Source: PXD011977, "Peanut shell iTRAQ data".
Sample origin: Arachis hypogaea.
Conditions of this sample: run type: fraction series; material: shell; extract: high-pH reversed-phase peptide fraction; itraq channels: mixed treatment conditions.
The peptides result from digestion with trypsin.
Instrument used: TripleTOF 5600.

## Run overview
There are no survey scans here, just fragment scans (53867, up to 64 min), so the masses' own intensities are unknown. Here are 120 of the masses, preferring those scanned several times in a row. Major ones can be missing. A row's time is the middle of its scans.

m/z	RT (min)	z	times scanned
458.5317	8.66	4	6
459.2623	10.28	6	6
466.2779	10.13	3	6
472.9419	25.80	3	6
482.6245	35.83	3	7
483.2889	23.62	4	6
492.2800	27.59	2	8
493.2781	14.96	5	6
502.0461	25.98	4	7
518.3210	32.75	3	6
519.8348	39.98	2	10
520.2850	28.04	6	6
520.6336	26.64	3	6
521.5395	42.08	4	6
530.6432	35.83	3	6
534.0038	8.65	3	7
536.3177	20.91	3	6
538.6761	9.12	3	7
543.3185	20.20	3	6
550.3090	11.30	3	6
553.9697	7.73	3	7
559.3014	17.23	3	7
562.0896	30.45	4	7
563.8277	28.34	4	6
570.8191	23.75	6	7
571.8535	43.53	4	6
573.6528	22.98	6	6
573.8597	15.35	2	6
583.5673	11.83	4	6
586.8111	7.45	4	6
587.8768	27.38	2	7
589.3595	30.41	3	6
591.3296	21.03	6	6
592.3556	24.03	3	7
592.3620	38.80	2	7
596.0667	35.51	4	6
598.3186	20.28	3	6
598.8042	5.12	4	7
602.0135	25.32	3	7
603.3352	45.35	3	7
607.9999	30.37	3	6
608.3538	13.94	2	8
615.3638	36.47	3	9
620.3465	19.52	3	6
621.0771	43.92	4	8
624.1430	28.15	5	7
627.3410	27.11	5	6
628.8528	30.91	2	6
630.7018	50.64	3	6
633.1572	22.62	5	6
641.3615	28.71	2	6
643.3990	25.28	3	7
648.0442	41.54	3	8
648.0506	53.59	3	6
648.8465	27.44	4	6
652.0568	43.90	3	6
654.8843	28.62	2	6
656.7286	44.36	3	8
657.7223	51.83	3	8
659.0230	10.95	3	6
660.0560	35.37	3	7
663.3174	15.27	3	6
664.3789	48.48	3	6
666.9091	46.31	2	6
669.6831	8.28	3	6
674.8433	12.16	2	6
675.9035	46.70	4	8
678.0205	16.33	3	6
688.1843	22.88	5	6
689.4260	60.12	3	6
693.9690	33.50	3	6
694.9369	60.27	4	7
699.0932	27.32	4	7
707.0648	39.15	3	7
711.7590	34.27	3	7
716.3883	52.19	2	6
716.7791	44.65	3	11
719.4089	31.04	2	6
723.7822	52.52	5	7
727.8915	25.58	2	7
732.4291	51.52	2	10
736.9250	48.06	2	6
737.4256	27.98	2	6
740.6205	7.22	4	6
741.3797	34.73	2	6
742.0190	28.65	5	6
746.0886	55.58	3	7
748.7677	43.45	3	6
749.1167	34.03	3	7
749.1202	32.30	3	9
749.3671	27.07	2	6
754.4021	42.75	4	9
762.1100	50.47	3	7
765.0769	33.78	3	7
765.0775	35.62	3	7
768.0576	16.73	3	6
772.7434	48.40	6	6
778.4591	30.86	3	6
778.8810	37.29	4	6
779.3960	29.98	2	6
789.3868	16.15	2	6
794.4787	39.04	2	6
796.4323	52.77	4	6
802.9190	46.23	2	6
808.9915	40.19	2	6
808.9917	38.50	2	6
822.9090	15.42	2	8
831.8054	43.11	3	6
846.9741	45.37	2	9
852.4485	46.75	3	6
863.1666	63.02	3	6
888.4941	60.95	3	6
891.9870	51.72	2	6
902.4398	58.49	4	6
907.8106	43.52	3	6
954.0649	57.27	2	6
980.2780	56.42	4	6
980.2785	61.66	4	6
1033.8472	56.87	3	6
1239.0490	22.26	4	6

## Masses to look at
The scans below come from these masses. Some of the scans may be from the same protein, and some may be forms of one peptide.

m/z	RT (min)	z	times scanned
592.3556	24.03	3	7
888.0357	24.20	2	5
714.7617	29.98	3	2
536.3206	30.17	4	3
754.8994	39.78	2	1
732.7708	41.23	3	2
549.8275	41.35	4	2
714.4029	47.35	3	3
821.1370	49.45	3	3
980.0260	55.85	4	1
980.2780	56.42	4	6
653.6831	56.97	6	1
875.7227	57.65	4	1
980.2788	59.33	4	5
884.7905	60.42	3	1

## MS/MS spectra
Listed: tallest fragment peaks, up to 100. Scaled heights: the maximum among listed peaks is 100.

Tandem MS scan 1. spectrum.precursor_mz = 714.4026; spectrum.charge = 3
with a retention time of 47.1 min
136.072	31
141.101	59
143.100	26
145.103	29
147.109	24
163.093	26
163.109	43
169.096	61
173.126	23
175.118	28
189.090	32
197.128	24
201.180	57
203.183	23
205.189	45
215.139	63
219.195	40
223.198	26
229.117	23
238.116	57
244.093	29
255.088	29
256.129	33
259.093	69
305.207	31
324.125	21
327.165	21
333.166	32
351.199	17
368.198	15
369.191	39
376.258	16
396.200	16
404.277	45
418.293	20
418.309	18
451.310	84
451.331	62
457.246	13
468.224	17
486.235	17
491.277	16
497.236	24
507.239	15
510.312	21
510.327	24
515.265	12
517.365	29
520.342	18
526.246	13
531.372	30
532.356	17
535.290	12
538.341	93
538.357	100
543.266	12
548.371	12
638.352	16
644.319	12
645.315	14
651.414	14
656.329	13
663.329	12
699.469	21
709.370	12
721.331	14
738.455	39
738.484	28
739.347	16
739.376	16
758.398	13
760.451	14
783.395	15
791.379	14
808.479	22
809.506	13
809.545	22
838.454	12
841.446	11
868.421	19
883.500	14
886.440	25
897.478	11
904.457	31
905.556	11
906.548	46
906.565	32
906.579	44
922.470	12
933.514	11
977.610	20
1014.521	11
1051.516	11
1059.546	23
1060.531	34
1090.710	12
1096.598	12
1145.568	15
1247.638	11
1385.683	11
Assignments: 215.139 (a_2), 451.310 (y_1), 520.342 (y_2-H2O), 538.357 (y_2), 656.329 (b_7), 738.455 (y_4), 739.376 (b_8-H2O), 809.506 (y_5), 886.440 (b_9-H2O), 904.457 (b_9), 906.548 (y_6), 977.610 (y_7), 1051.516 (b_10), 1385.683 (b_14-H2O)
Peptide: EIAGDGLTFFIAPASISK[iTRAQ8plex]
Estimated confidence: very strong
Source protein: Agglutinin (Ahy_B09g099017, A0A444XSM6)

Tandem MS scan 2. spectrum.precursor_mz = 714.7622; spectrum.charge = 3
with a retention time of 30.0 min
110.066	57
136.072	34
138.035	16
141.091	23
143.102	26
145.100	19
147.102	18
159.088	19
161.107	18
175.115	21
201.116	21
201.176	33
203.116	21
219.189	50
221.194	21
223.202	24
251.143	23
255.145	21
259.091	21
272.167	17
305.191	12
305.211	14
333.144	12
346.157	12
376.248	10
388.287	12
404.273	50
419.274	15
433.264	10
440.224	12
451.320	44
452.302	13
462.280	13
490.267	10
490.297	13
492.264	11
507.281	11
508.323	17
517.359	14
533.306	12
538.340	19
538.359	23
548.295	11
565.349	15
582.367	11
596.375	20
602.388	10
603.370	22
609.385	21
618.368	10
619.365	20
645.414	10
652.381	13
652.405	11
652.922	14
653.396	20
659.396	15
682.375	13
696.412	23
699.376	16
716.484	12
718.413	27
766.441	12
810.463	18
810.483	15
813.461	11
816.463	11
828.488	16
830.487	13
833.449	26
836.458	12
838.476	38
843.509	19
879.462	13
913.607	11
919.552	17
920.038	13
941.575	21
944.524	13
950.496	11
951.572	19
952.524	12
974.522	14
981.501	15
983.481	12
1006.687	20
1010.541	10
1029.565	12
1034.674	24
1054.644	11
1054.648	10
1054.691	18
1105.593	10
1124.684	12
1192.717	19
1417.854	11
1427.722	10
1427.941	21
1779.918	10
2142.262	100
Assignments: 305.211 (tag ion), 451.320 (y_1), 462.280 (b_6-H2O++), 517.359 (b_2), 538.359 (y_2), 652.381 (y_3), 810.483 (b_5-H2O), 813.461 (y_11++), 828.488 (b_5), 838.476 (y_4), 941.575 (b_6), 951.572 (y_5), 1054.648 (b_7), 2142.262 (prec)
Peptide: [iTRAQ8plex]-VIHSSLIHLWNSK[iTRAQ8plex]
Estimated confidence: strong
Source protein: Agglutinin (Ahy_B09g099017, A0A444XSM6)

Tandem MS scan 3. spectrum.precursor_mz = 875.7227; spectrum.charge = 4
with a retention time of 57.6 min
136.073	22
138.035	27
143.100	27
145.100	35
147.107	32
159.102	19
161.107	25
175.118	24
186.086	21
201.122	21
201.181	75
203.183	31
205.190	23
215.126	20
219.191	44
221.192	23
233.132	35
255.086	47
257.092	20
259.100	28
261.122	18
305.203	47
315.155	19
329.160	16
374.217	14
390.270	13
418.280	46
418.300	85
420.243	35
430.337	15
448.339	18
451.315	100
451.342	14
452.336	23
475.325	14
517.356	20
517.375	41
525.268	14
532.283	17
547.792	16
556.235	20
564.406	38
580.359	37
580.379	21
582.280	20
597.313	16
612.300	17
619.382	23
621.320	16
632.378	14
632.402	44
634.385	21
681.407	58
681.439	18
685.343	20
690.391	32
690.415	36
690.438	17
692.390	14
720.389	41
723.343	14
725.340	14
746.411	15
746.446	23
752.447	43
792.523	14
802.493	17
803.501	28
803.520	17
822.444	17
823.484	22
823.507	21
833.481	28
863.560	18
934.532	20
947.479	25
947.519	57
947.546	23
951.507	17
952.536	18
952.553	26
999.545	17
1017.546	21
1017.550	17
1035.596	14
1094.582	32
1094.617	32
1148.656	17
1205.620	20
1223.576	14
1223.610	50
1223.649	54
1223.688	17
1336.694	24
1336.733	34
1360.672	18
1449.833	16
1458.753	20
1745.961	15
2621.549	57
Assignments: 418.300 (b_1), 451.315 (y_1), 517.356 (b_2), 580.359 (y_2), 632.402 (b_3), 681.407 (y_3), 746.446 (b_4), 752.447 (y_4), 823.484 (y_5), 833.481 (b_5), 934.532 (y_6-H2O), 947.519 (b_6), 952.536 (y_6), 1094.582 (b_7), 1205.620 (b_8-H2O), 1223.610 (b_8), 1336.694 (b_9)
Peptide: [iTRAQ8plex]-LVDNSNFELLNNSLSEVNAGIEAATEK[iTRAQ8plex]
Estimated confidence: very strong
Source protein: Ubiquitin carboxyl-terminal hydrolase (Ahy_A09g043942, A0A445BJB0)

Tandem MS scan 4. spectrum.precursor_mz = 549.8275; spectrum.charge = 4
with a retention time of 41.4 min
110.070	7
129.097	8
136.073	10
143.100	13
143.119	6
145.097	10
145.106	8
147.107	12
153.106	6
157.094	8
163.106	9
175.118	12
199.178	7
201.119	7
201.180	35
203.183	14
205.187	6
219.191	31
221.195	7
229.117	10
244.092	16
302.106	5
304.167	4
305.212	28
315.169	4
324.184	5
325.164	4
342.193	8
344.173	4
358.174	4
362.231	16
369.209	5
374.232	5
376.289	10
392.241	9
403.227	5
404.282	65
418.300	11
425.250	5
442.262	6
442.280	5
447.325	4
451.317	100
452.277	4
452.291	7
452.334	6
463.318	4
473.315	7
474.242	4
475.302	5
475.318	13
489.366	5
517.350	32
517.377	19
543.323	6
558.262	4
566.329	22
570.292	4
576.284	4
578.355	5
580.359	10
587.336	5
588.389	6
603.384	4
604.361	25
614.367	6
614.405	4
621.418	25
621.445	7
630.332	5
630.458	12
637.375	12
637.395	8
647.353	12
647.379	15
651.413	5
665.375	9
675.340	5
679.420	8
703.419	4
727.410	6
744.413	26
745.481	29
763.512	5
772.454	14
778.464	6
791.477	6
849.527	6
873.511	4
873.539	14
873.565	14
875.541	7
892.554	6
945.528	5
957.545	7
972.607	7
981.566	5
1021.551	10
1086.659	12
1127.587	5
Assignments: 244.092 (int(ADG)), 305.212 (tag ion), 376.289 (a_1), 404.282 (b_1), 451.317 (y_1), 489.366 (a_2), 621.418 (y_3), 630.458 (b_3), 745.481 (b_4), 873.539 (b_5), 892.554 (y_6), 972.607 (b_6), 1086.659 (b_8)
Peptide: [iTRAQ8plex]-VILDQVGGFADGVAVK[iTRAQ8plex]
Estimated confidence: very strong
Source protein: Threonine dehydratase (Ahy_A02g005563, A0A445E735)

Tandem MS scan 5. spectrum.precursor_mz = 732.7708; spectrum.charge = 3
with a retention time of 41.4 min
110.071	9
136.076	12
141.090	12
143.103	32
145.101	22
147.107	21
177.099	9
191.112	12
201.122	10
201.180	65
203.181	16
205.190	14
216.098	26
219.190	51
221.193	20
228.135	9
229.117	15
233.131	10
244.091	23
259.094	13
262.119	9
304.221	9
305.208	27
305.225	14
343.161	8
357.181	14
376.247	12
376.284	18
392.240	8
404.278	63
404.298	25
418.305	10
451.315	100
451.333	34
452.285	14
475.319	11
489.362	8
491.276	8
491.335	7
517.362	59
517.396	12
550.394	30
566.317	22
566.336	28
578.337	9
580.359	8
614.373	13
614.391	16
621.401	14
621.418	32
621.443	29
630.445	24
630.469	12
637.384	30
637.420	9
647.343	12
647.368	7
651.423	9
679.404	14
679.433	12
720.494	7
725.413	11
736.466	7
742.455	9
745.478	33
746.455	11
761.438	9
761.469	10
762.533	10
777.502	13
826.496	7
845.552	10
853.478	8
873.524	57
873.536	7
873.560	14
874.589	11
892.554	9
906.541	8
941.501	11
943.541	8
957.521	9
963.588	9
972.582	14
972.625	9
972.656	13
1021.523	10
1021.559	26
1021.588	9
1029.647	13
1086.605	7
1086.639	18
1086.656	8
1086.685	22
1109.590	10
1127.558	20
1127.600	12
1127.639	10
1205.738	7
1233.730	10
Same neutral mass as scan 4, in a different charge state and at about the same time. The peaks in common include scan 4's b_1, b_3, b_4, b_5, b_8, y_1, y_3 and y_6.
Assignments: 228.135 (int(GVA)), 244.091 (int(ADG)), 262.119 (int(GGF)), 343.161 (int(DQV)), 376.284 (a_1), 404.278 (b_1), 451.315 (y_1), 489.362 (a_2), 517.362 (b_2), 550.394 (y_2), 621.418 (y_3), 630.445 (b_3), 720.494 (y_4), 745.478 (b_4), 777.502 (y_5), 873.536 (b_5), 892.554 (y_6), 963.588 (y_7), 1086.639 (b_8), 1233.730 (b_9)
Peptide: [iTRAQ8plex]-VILDQVGGFADGVAVK[iTRAQ8plex]
Estimated confidence: very strong
Source protein: Threonine dehydratase (Ahy_A02g005563, A0A445E735)

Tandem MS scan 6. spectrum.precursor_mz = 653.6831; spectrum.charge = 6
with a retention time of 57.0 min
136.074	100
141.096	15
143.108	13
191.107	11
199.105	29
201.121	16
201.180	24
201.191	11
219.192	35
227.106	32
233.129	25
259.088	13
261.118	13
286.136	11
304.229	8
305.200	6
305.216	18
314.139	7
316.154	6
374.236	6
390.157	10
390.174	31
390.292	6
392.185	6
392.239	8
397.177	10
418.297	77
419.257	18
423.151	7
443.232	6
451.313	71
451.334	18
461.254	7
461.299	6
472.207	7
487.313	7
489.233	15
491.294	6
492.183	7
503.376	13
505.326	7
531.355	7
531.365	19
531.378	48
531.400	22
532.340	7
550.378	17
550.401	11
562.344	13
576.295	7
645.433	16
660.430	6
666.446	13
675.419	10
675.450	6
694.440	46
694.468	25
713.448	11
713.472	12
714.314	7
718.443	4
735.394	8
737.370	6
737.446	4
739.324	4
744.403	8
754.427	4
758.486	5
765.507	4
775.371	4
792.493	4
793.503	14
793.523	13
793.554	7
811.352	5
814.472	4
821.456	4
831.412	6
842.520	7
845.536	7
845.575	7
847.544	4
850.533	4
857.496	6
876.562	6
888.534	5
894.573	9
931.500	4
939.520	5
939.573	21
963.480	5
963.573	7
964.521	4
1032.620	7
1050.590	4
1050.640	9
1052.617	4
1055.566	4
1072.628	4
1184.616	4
Assignments: 136.074 (immonium Y), 390.292 (a_1), 418.297 (b_1), 423.151 (int(YGSD)), 451.313 (y_1), 489.233 (int(DIPY)), 503.376 (a_2), 531.378 (b_2), 550.378 (y_2), 666.446 (a_3), 694.440 (b_3), 713.448 (y_3), 793.503 (b_4), 876.562 (b_5-H2O), 894.573 (b_5), 963.573 (b_6-H2O), 1050.590 (b_7-H2O), 1052.617 (y_6)
Peptide: [iTRAQ8plex]-LLYVTSSYGSDIPYEVSSSVELNGLPEYVK[iTRAQ8plex]
Estimated confidence: strong
Source protein: Agglutinin (Ahy_B09g099017, A0A444XSM6)

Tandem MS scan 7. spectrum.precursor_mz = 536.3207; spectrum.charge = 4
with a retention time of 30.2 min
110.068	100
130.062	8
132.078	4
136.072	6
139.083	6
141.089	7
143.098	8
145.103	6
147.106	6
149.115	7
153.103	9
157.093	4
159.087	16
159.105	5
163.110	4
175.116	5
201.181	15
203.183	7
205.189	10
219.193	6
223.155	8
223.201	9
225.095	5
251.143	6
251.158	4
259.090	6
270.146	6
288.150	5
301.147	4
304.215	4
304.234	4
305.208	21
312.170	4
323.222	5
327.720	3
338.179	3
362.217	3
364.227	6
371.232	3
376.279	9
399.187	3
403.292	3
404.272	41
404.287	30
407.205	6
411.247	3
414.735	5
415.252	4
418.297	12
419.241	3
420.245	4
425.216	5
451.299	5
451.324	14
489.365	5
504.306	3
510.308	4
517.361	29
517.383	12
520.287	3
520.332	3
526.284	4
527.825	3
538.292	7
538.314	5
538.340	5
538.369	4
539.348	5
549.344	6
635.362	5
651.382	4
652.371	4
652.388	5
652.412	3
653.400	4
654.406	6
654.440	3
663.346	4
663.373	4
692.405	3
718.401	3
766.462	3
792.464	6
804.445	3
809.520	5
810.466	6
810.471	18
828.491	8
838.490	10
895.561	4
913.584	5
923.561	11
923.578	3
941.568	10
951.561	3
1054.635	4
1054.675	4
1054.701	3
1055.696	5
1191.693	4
The same neutral mass as scan 2, at another charge and at about the same time. The peaks in common include that scan's b_2, b_5, b_6, y_1, y_3 and y_5.
Assignments: 327.720 (b_3++), 371.232 (b_4++), 376.279 (a_1), 404.287 (b_1), 425.216 (int(IHSS)), 451.324 (y_1), 489.365 (a_2), 517.361 (b_2), 520.332 (y_2-H2O), 527.825 (b_7++), 538.340 (y_2), 635.362 (y_3-NH3), 652.388 (y_3), 692.405 (y_9-H2O++), 804.445 (y_11-H2O++), 810.471 (b_5-H2O), 828.491 (b_5), 913.584 (a_6), 923.561 (b_6-H2O), 941.568 (b_6), 951.561 (y_5), 1054.675 (b_7), 1191.693 (b_8)
Peptide: [iTRAQ8plex]-VIHSSLIHLWNSK[iTRAQ8plex]
Estimated confidence: very strong
Source protein: Agglutinin (Ahy_B09g099017, A0A444XSM6)

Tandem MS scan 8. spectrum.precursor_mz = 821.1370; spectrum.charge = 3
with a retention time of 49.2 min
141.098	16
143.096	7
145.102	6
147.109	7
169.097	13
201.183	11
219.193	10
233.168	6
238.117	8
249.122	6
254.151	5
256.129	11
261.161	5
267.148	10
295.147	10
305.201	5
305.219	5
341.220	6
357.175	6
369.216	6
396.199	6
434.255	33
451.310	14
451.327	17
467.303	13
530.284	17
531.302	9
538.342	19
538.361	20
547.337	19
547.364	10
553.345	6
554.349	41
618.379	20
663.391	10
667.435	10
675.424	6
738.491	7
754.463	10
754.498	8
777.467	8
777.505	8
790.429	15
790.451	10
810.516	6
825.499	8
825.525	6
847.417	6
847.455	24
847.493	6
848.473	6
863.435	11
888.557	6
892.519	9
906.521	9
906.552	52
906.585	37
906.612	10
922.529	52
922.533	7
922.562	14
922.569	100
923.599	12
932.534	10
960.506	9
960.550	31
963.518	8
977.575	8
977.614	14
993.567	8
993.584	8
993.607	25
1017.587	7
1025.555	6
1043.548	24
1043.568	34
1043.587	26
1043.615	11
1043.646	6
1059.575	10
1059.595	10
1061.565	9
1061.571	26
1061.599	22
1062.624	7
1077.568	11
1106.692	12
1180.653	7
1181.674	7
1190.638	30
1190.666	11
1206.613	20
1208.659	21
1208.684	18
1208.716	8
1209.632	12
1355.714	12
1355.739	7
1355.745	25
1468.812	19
Assignments: no ion series assigned
Peptide: unidentified

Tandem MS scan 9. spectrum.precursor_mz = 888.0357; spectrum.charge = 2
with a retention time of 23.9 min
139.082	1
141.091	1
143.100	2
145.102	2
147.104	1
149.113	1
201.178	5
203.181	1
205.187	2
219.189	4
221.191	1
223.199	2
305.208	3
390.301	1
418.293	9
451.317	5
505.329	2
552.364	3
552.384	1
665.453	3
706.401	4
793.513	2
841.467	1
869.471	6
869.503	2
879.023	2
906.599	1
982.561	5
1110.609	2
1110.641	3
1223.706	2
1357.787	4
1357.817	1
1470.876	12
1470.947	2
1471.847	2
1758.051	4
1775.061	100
Assignments: 390.301 (a_1), 418.293 (b_1), 451.317 (y_1), 505.329 (b_2), 552.364 (y_2), 665.453 (y_3), 706.401 (b_4), 793.513 (y_4), 869.471 (b_5), 879.023 (prec-H2O++), 906.599 (y_5), 982.561 (b_6), 1110.609 (b_7), 1223.706 (b_8), 1357.787 (y_9), 1775.061 (prec)
Peptide: [iTRAQ8plex]-LSSNYIQLTK[iTRAQ8plex]
Estimated confidence: very strong
Source protein: Agglutinin (Ahy_B09g099017, A0A444XSM6)

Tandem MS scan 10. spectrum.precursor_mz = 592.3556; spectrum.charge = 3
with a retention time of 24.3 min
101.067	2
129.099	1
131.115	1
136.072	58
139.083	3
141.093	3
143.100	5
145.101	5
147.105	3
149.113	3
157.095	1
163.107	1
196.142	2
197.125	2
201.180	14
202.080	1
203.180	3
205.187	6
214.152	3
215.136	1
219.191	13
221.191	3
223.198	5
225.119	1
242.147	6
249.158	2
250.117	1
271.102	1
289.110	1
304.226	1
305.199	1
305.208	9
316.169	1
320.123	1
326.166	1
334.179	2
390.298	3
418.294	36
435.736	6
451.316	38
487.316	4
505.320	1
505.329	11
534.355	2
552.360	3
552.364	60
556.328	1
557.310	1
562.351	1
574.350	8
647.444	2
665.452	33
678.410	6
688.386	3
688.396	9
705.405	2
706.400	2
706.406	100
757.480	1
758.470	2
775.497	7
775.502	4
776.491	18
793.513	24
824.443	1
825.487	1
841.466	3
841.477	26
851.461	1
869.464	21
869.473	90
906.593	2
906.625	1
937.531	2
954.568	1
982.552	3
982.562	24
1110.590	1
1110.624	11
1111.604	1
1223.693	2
The same neutral mass as scan 9, in a different charge state and at about the same time. The peaks in common include that scan's b_6, b_7, b_8, y_1, y_2, y_3, y_4 and y_5.
Assignments: 390.298 (a_1), 418.294 (b_1), 451.316 (y_1), 487.316 (b_2-H2O), 505.329 (b_2), 534.355 (y_2-H2O), 552.364 (y_2), 574.350 (b_3-H2O), 647.444 (y_3-H2O), 665.452 (y_3), 678.410 (a_4), 688.396 (b_4-H2O), 706.406 (b_4), 775.497 (y_4-H2O), 776.491 (y_4-NH3), 793.513 (y_4), 841.477 (a_5), 851.461 (b_5-H2O), 869.464 (b_5), 906.593 (y_5), 982.552 (b_6), 1110.624 (b_7), 1223.693 (b_8)
Peptide: [iTRAQ8plex]-LSSNYIQLTK[iTRAQ8plex]
Estimated confidence: very strong
Source protein: Agglutinin (Ahy_B09g099017, A0A444XSM6)

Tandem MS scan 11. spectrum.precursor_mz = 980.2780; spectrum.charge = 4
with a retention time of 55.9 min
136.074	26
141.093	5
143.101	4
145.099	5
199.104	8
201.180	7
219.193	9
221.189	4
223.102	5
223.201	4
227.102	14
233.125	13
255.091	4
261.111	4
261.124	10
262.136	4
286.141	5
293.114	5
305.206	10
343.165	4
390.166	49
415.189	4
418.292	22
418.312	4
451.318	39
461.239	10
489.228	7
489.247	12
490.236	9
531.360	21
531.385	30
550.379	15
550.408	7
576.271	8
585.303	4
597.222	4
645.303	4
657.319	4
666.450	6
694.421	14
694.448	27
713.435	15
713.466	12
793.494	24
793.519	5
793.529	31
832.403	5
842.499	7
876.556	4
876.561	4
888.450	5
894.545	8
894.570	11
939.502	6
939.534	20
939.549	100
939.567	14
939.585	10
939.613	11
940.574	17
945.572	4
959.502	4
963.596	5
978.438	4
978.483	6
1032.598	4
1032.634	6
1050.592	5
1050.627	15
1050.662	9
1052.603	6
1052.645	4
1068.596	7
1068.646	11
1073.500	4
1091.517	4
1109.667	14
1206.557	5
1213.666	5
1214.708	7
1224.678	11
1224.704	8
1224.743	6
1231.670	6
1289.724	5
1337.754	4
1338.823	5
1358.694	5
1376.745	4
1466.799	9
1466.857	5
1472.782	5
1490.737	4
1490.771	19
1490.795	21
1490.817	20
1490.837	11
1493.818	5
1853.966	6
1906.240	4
Relative to scan 6, the neutral mass is about 1.03 Da heavier. The peaks in common include that scan's b_1, b_2, b_3, b_4, b_5, y_1 and y_2.
Assignments: 136.074 (immonium Y), 286.141 (int(LN[Deamidated]G)), 390.166 (int(PYE)), 418.292 (b_1), 451.318 (y_1), 531.385 (b_2), 550.379 (y_2), 576.271 (int(PYEVS)), 666.450 (a_3), 694.448 (b_3), 793.519 (b_4), 842.499 (y_4), 876.556 (b_5-H2O), 894.570 (b_5), 939.549 (y_5), 963.596 (b_6-H2O), 1050.627 (b_7-H2O), 1052.645 (y_6), 1109.667 (y_7), 1213.666 (b_8-H2O), 1224.678 (y_8), 1231.670 (b_8), 1337.754 (y_9), 1466.799 (y_10), 1472.782 (b_11-H2O), 1490.771 (b_11)
Peptide: [iTRAQ8plex]-LLYVTSSYGSDIPYEVSSSVELN[Deamidated]GLPEYVK[iTRAQ8plex]
Estimated confidence: very strong
Source protein: Agglutinin (Ahy_B09g099017, A0A444XSM6)

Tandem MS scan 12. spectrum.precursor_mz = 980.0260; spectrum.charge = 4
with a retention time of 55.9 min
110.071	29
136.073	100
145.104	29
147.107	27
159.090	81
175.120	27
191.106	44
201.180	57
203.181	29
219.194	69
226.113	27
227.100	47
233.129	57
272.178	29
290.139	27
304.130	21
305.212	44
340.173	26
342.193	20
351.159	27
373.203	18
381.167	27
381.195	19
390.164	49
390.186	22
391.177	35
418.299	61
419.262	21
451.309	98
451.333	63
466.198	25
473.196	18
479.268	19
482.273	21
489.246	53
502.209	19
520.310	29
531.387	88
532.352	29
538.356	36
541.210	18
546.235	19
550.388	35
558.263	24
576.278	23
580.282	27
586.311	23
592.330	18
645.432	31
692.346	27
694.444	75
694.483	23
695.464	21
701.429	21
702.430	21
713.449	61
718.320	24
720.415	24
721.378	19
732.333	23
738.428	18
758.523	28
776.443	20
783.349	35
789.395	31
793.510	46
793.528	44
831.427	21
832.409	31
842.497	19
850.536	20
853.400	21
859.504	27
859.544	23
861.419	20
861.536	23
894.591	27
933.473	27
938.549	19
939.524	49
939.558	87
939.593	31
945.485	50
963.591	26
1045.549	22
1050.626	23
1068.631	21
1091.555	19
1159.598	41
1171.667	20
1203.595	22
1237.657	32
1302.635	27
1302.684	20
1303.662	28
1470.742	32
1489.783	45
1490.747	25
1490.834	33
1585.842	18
The same neutral mass as scan 6, in a different charge state. The peaks in common include scan 6's b_1, b_2, b_3, b_4, y_1, y_2 and y_3.
Assignments: 136.073 (immonium Y), 305.212 (tag ion), 390.164 (int(PYE)), 418.299 (b_1), 451.309 (y_1), 531.387 (b_2), 550.388 (y_2), 694.444 (b_3), 713.449 (y_3), 793.510 (b_4), 842.497 (y_4), 939.558 (y_5), 963.591 (b_6-H2O), 1050.626 (b_7-H2O), 1068.631 (b_7), 1490.747 (b_11), 1585.842 (b_12-H2O)
Peptide: [iTRAQ8plex]-LLYVTSSYGSDIPYEVSSSVELNGLPEYVK[iTRAQ8plex]
Estimated confidence: strong
Source protein: Agglutinin (Ahy_B09g099017, A0A444XSM6)

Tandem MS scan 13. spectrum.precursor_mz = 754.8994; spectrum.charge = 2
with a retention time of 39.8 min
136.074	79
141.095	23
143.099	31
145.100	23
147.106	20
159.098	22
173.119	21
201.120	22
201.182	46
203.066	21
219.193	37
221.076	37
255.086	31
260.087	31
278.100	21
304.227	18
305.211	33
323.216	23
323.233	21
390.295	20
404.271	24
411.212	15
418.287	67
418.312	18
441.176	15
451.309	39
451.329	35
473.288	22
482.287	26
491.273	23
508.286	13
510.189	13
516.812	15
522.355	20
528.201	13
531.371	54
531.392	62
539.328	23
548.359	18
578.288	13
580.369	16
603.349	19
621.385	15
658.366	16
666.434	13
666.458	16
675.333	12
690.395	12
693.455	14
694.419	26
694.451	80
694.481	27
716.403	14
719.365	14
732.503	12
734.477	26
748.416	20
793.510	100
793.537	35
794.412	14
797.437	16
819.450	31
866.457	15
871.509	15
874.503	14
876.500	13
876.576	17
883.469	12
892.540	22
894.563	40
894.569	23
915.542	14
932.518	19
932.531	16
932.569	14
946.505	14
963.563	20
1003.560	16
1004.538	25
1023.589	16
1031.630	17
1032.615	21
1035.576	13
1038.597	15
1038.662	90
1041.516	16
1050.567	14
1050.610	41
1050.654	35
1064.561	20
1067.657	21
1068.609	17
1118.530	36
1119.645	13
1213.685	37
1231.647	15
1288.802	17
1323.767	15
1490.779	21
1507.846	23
Compared with scan 6, this peptide measures about 2408.27 Da lighter. Shared peaks include scan 6's b_2, b_3, b_4 and b_5.
Assignments: 136.074 (immonium Y), 203.066 (y_2-H2O), 221.076 (y_2), 260.087 (y_3-H2O), 278.100 (y_3), 305.211 (tag ion), 390.295 (a_1), 510.189 (y_5-H2O), 528.201 (y_5), 531.371 (b_2), 666.458 (a_3), 694.451 (b_3), 793.510 (b_4), 894.563 (b_5), 963.563 (b_6-H2O), 1050.610 (b_7-H2O), 1068.609 (b_7), 1213.685 (b_8-H2O)
Peptide: [iTRAQ8plex]-LLYVTSSYGSD
Estimated confidence: very strong
Source protein: Agglutinin (Ahy_B09g099017, A0A444XSM6)

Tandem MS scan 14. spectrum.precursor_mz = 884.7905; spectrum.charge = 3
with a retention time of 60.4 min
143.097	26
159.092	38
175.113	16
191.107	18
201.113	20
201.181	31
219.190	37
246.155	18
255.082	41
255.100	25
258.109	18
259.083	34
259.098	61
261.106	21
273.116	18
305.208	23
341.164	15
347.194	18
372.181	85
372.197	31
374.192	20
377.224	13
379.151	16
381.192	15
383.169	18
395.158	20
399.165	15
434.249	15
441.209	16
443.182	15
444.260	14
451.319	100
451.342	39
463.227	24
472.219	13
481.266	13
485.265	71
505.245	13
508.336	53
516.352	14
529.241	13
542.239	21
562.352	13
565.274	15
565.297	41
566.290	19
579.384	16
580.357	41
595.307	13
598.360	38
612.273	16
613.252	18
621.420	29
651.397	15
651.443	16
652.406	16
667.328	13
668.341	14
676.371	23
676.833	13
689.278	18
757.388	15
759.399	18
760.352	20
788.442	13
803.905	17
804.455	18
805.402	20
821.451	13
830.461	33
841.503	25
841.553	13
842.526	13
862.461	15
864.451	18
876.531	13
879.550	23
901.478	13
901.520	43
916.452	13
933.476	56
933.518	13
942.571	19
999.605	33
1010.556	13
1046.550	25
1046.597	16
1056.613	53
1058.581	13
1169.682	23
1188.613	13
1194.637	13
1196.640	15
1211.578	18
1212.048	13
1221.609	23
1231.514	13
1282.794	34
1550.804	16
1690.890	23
Assignments: 246.155 (y_2), 434.249 (b_1), 565.297 (b_2), 676.371 (y_6), 805.402 (y_7), 864.451 (b_5), 916.452 (y_8-NH3), 933.476 (y_8), 1046.550 (y_9), 1221.609 (b_8)
Peptide: [iTRAQ8plex]-EMPTTIEDLSNAIQETISEAR
Estimated confidence: strong
Source protein: Structural maintenance of chromosomes protein 5 (Ahy_B08g090309, A0A444XZZ6)

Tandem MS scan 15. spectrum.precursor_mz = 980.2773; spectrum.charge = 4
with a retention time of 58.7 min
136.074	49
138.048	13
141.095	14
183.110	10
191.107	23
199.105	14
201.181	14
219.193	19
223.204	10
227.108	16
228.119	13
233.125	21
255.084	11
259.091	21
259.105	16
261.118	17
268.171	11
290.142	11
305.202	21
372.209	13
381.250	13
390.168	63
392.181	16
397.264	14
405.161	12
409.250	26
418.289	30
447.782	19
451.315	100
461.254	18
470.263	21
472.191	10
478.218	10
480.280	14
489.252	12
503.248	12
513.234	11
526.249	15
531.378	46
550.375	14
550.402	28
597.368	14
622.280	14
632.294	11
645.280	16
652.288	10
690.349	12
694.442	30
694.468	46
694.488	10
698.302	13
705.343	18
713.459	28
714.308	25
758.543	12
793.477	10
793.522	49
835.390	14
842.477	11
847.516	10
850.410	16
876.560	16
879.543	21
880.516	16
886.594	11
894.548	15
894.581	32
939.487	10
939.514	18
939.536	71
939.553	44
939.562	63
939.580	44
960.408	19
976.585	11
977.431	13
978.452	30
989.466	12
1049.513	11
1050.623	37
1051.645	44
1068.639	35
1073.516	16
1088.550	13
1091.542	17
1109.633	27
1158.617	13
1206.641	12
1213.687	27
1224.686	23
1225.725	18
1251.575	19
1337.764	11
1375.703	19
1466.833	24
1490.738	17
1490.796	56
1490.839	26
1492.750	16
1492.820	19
The same precursor as scan 11, but 3 min later. Recurring here: scan 11's b_2, b_3, b_4, b_11, y_1, y_5, y_8 and y_9.
Assignments: 136.074 (immonium Y), 390.168 (int(PYE)), 392.181 (int(YEV)), 418.289 (b_1), 451.315 (y_1), 503.248 (int(IPYE)), 531.378 (b_2), 694.442 (b_3), 713.459 (y_3), 793.522 (b_4), 842.477 (y_4), 876.560 (b_5-H2O), 894.548 (b_5), 939.553 (y_5), 1050.623 (b_7-H2O), 1068.639 (b_7), 1109.633 (y_7), 1213.687 (b_8-H2O), 1224.686 (y_8), 1337.764 (y_9), 1466.833 (y_10), 1490.796 (b_11)
Peptide: [iTRAQ8plex]-LLYVTSSYGSDIPYEVSSSVELN[Deamidated]GLPEYVK[iTRAQ8plex]
Estimated confidence: strong
Source protein: Agglutinin (Ahy_B09g099017, A0A444XSM6)

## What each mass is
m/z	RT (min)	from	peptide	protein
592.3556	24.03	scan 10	[iTRAQ8plex]-LSSNYIQLTK[iTRAQ8plex]	Agglutinin (A0A444XSM6)
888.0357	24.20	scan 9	[iTRAQ8plex]-LSSNYIQLTK[iTRAQ8plex]	Agglutinin (A0A444XSM6)
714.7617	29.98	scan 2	[iTRAQ8plex]-VIHSSLIHLWNSK[iTRAQ8plex]	Agglutinin (A0A444XSM6)
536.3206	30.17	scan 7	[iTRAQ8plex]-VIHSSLIHLWNSK[iTRAQ8plex]	Agglutinin (A0A444XSM6)
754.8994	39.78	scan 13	[iTRAQ8plex]-LLYVTSSYGSD	Agglutinin (A0A444XSM6)
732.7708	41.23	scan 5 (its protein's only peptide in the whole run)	[iTRAQ8plex]-VILDQVGGFADGVAVK[iTRAQ8plex]	Threonine dehydratase (A0A445E735) (rests on one peptide)
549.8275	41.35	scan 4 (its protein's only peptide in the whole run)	[iTRAQ8plex]-VILDQVGGFADGVAVK[iTRAQ8plex]	Threonine dehydratase (A0A445E735) (rests on one peptide)
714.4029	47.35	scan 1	EIAGDGLTFFIAPASISK[iTRAQ8plex]	Agglutinin (A0A444XSM6)
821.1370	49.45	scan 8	no label	-
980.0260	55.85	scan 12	[iTRAQ8plex]-LLYVTSSYGSDIPYEVSSSVELNGLPEYVK[iTRAQ8plex]	Agglutinin (A0A444XSM6)
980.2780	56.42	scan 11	[iTRAQ8plex]-LLYVTSSYGSDIPYEVSSSVELN[Deamidated]GLPEYVK[iTRAQ8plex]	Agglutinin (A0A444XSM6)
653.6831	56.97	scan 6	[iTRAQ8plex]-LLYVTSSYGSDIPYEVSSSVELNGLPEYVK[iTRAQ8plex]	Agglutinin (A0A444XSM6)
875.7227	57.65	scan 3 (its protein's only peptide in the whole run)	[iTRAQ8plex]-LVDNSNFELLNNSLSEVNAGIEAATEK[iTRAQ8plex]	Ubiquitin carboxyl-terminal hydrolase (A0A445BJB0) (rests on one peptide)
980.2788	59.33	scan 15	[iTRAQ8plex]-LLYVTSSYGSDIPYEVSSSVELN[Deamidated]GLPEYVK[iTRAQ8plex]	Agglutinin (A0A444XSM6)
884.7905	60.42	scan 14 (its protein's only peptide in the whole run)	[iTRAQ8plex]-EMPTTIEDLSNAIQETISEAR	Structural maintenance of chromosomes protein 5 (A0A444XZZ6) (rests on one peptide)

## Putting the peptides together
- Scans 1, 2, 6, 7, 9, 10, 11, 12, 13 and 15: 5 peptides of Agglutinin (Ahy_B09g099017, A0A444XSM6). These scans cover residues 53-62, 78-90, 113-130 and 218-247 of its 302 residues.